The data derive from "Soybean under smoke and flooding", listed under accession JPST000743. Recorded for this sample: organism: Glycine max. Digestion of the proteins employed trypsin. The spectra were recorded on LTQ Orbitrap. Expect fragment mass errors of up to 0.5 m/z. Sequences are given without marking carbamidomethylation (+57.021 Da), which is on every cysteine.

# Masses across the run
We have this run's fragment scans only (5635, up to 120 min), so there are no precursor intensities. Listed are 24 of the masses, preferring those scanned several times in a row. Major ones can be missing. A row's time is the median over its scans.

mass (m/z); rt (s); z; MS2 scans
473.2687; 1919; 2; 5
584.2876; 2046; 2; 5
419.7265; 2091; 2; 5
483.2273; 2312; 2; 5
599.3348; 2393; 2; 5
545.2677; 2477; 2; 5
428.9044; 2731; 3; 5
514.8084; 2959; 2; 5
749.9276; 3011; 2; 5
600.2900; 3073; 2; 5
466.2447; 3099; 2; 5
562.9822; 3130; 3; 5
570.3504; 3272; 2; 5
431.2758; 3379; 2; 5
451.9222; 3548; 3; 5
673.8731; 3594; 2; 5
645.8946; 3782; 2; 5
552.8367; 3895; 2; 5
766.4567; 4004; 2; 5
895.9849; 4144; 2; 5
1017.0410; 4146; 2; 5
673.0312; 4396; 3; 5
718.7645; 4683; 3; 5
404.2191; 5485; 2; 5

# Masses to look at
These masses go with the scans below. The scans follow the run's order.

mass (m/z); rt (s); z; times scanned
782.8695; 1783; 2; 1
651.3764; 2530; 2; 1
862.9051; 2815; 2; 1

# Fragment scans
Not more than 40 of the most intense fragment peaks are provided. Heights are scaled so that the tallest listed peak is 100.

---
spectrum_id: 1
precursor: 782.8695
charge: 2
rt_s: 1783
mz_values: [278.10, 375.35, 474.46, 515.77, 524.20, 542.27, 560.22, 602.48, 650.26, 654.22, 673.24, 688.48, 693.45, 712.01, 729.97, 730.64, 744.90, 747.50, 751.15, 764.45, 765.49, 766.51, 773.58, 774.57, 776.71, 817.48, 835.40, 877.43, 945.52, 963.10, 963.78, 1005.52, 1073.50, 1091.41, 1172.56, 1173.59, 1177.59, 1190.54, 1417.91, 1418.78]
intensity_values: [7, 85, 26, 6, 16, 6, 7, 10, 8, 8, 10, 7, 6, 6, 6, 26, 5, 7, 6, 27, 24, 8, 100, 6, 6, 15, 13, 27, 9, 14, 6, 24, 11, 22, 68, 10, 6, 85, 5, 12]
Fragment annotation: 278.10 [y2], 375.35 [y3], 474.46 [y4], 542.27 [b5-H2O], 560.22 [b5], 602.48 [y5], 654.22 [y12^2+], 673.24 [y6], 688.48 [b6], 730.64 [y7], 773.58 [p-H2O^2+], 817.48 [b7-H2O], 835.40 [b7], 877.43 [y8], 945.52 [b9-H2O], 1005.52 [y9], 1073.50 [b10-H2O], 1091.41 [b10], 1172.56 [b11-H2O], 1177.59 [y11], 1190.54 [b11], 1418.78 [b13]
Peptide call: EEETAQFGAQVPMK (prob. 0.99)

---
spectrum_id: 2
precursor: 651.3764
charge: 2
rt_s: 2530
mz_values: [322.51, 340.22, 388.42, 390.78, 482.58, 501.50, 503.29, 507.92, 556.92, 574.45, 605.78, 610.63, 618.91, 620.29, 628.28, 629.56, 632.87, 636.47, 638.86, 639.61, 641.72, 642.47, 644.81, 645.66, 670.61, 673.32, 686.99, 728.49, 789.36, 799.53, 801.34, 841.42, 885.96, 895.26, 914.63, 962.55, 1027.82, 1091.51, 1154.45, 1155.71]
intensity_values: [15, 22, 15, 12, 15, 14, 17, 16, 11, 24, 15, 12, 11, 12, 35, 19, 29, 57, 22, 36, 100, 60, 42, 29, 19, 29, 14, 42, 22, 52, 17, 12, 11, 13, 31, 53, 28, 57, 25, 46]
Fragment annotation: 340.22 [b3], 388.42 [y3], 501.50 [y4], 503.29 [b4], 574.45 [b5], 629.56 [y5], 642.47 [p-H2O^2+], 673.32 [b6], 728.49 [y6], 799.53 [y7], 801.34 [b7], 914.63 [b8], 962.55 [y8], 1027.82 [b9], 1091.51 [y9], 1155.71 [b10]
Peptide call: PLEYAVQLIQK (prob. 0.99)

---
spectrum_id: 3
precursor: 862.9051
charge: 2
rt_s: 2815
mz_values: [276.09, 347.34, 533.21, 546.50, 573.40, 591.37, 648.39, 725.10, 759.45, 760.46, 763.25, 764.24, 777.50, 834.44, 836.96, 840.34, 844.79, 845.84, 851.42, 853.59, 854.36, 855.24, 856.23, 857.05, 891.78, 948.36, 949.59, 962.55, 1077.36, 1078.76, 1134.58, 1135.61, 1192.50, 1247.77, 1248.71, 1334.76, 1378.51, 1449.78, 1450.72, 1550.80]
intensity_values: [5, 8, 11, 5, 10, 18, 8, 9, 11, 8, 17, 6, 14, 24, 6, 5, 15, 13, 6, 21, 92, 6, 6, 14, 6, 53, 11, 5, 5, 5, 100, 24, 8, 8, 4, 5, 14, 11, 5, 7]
Fragment annotation: 276.09 [y2], 347.34 [y3], 533.21 [y4], 573.40 [b5-H2O], 591.37 [b5], 648.39 [y5], 725.10 [y12^2+], 759.45 [b6-H2O], 763.25 [y6], 764.24 [y6 isotope], 777.50 [b6], 834.44 [y7], 854.36 [p-H2O^2+], 948.36 [y8], 962.55 [b8], 1077.36 [b9], 1134.58 [y9], 1135.61 [y9 isotope], 1192.50 [b10], 1247.77 [y10], 1248.71 [y10 isotope], 1334.76 [y11], 1378.51 [b11], 1449.78 [b12], 1450.72 [b12 isotope], 1550.80 [b13]
Peptide call: IYNSLWNADDWATR (prob. 0.99)

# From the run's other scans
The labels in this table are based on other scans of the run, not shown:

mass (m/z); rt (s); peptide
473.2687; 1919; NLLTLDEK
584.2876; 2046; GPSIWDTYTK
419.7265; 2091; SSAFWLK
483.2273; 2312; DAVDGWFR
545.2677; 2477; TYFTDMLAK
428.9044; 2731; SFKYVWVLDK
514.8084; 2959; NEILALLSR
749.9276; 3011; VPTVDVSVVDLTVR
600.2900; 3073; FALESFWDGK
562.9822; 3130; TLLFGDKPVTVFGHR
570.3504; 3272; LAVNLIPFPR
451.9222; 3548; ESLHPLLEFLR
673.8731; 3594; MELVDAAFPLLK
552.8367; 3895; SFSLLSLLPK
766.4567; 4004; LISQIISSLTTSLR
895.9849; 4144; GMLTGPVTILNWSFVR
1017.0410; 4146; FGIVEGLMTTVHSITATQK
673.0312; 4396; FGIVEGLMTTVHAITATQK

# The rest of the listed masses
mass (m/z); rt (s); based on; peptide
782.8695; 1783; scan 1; EEETAQFGAQVPMK
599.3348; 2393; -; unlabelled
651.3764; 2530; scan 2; PLEYAVQLIQK
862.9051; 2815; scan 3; IYNSLWNADDWATR
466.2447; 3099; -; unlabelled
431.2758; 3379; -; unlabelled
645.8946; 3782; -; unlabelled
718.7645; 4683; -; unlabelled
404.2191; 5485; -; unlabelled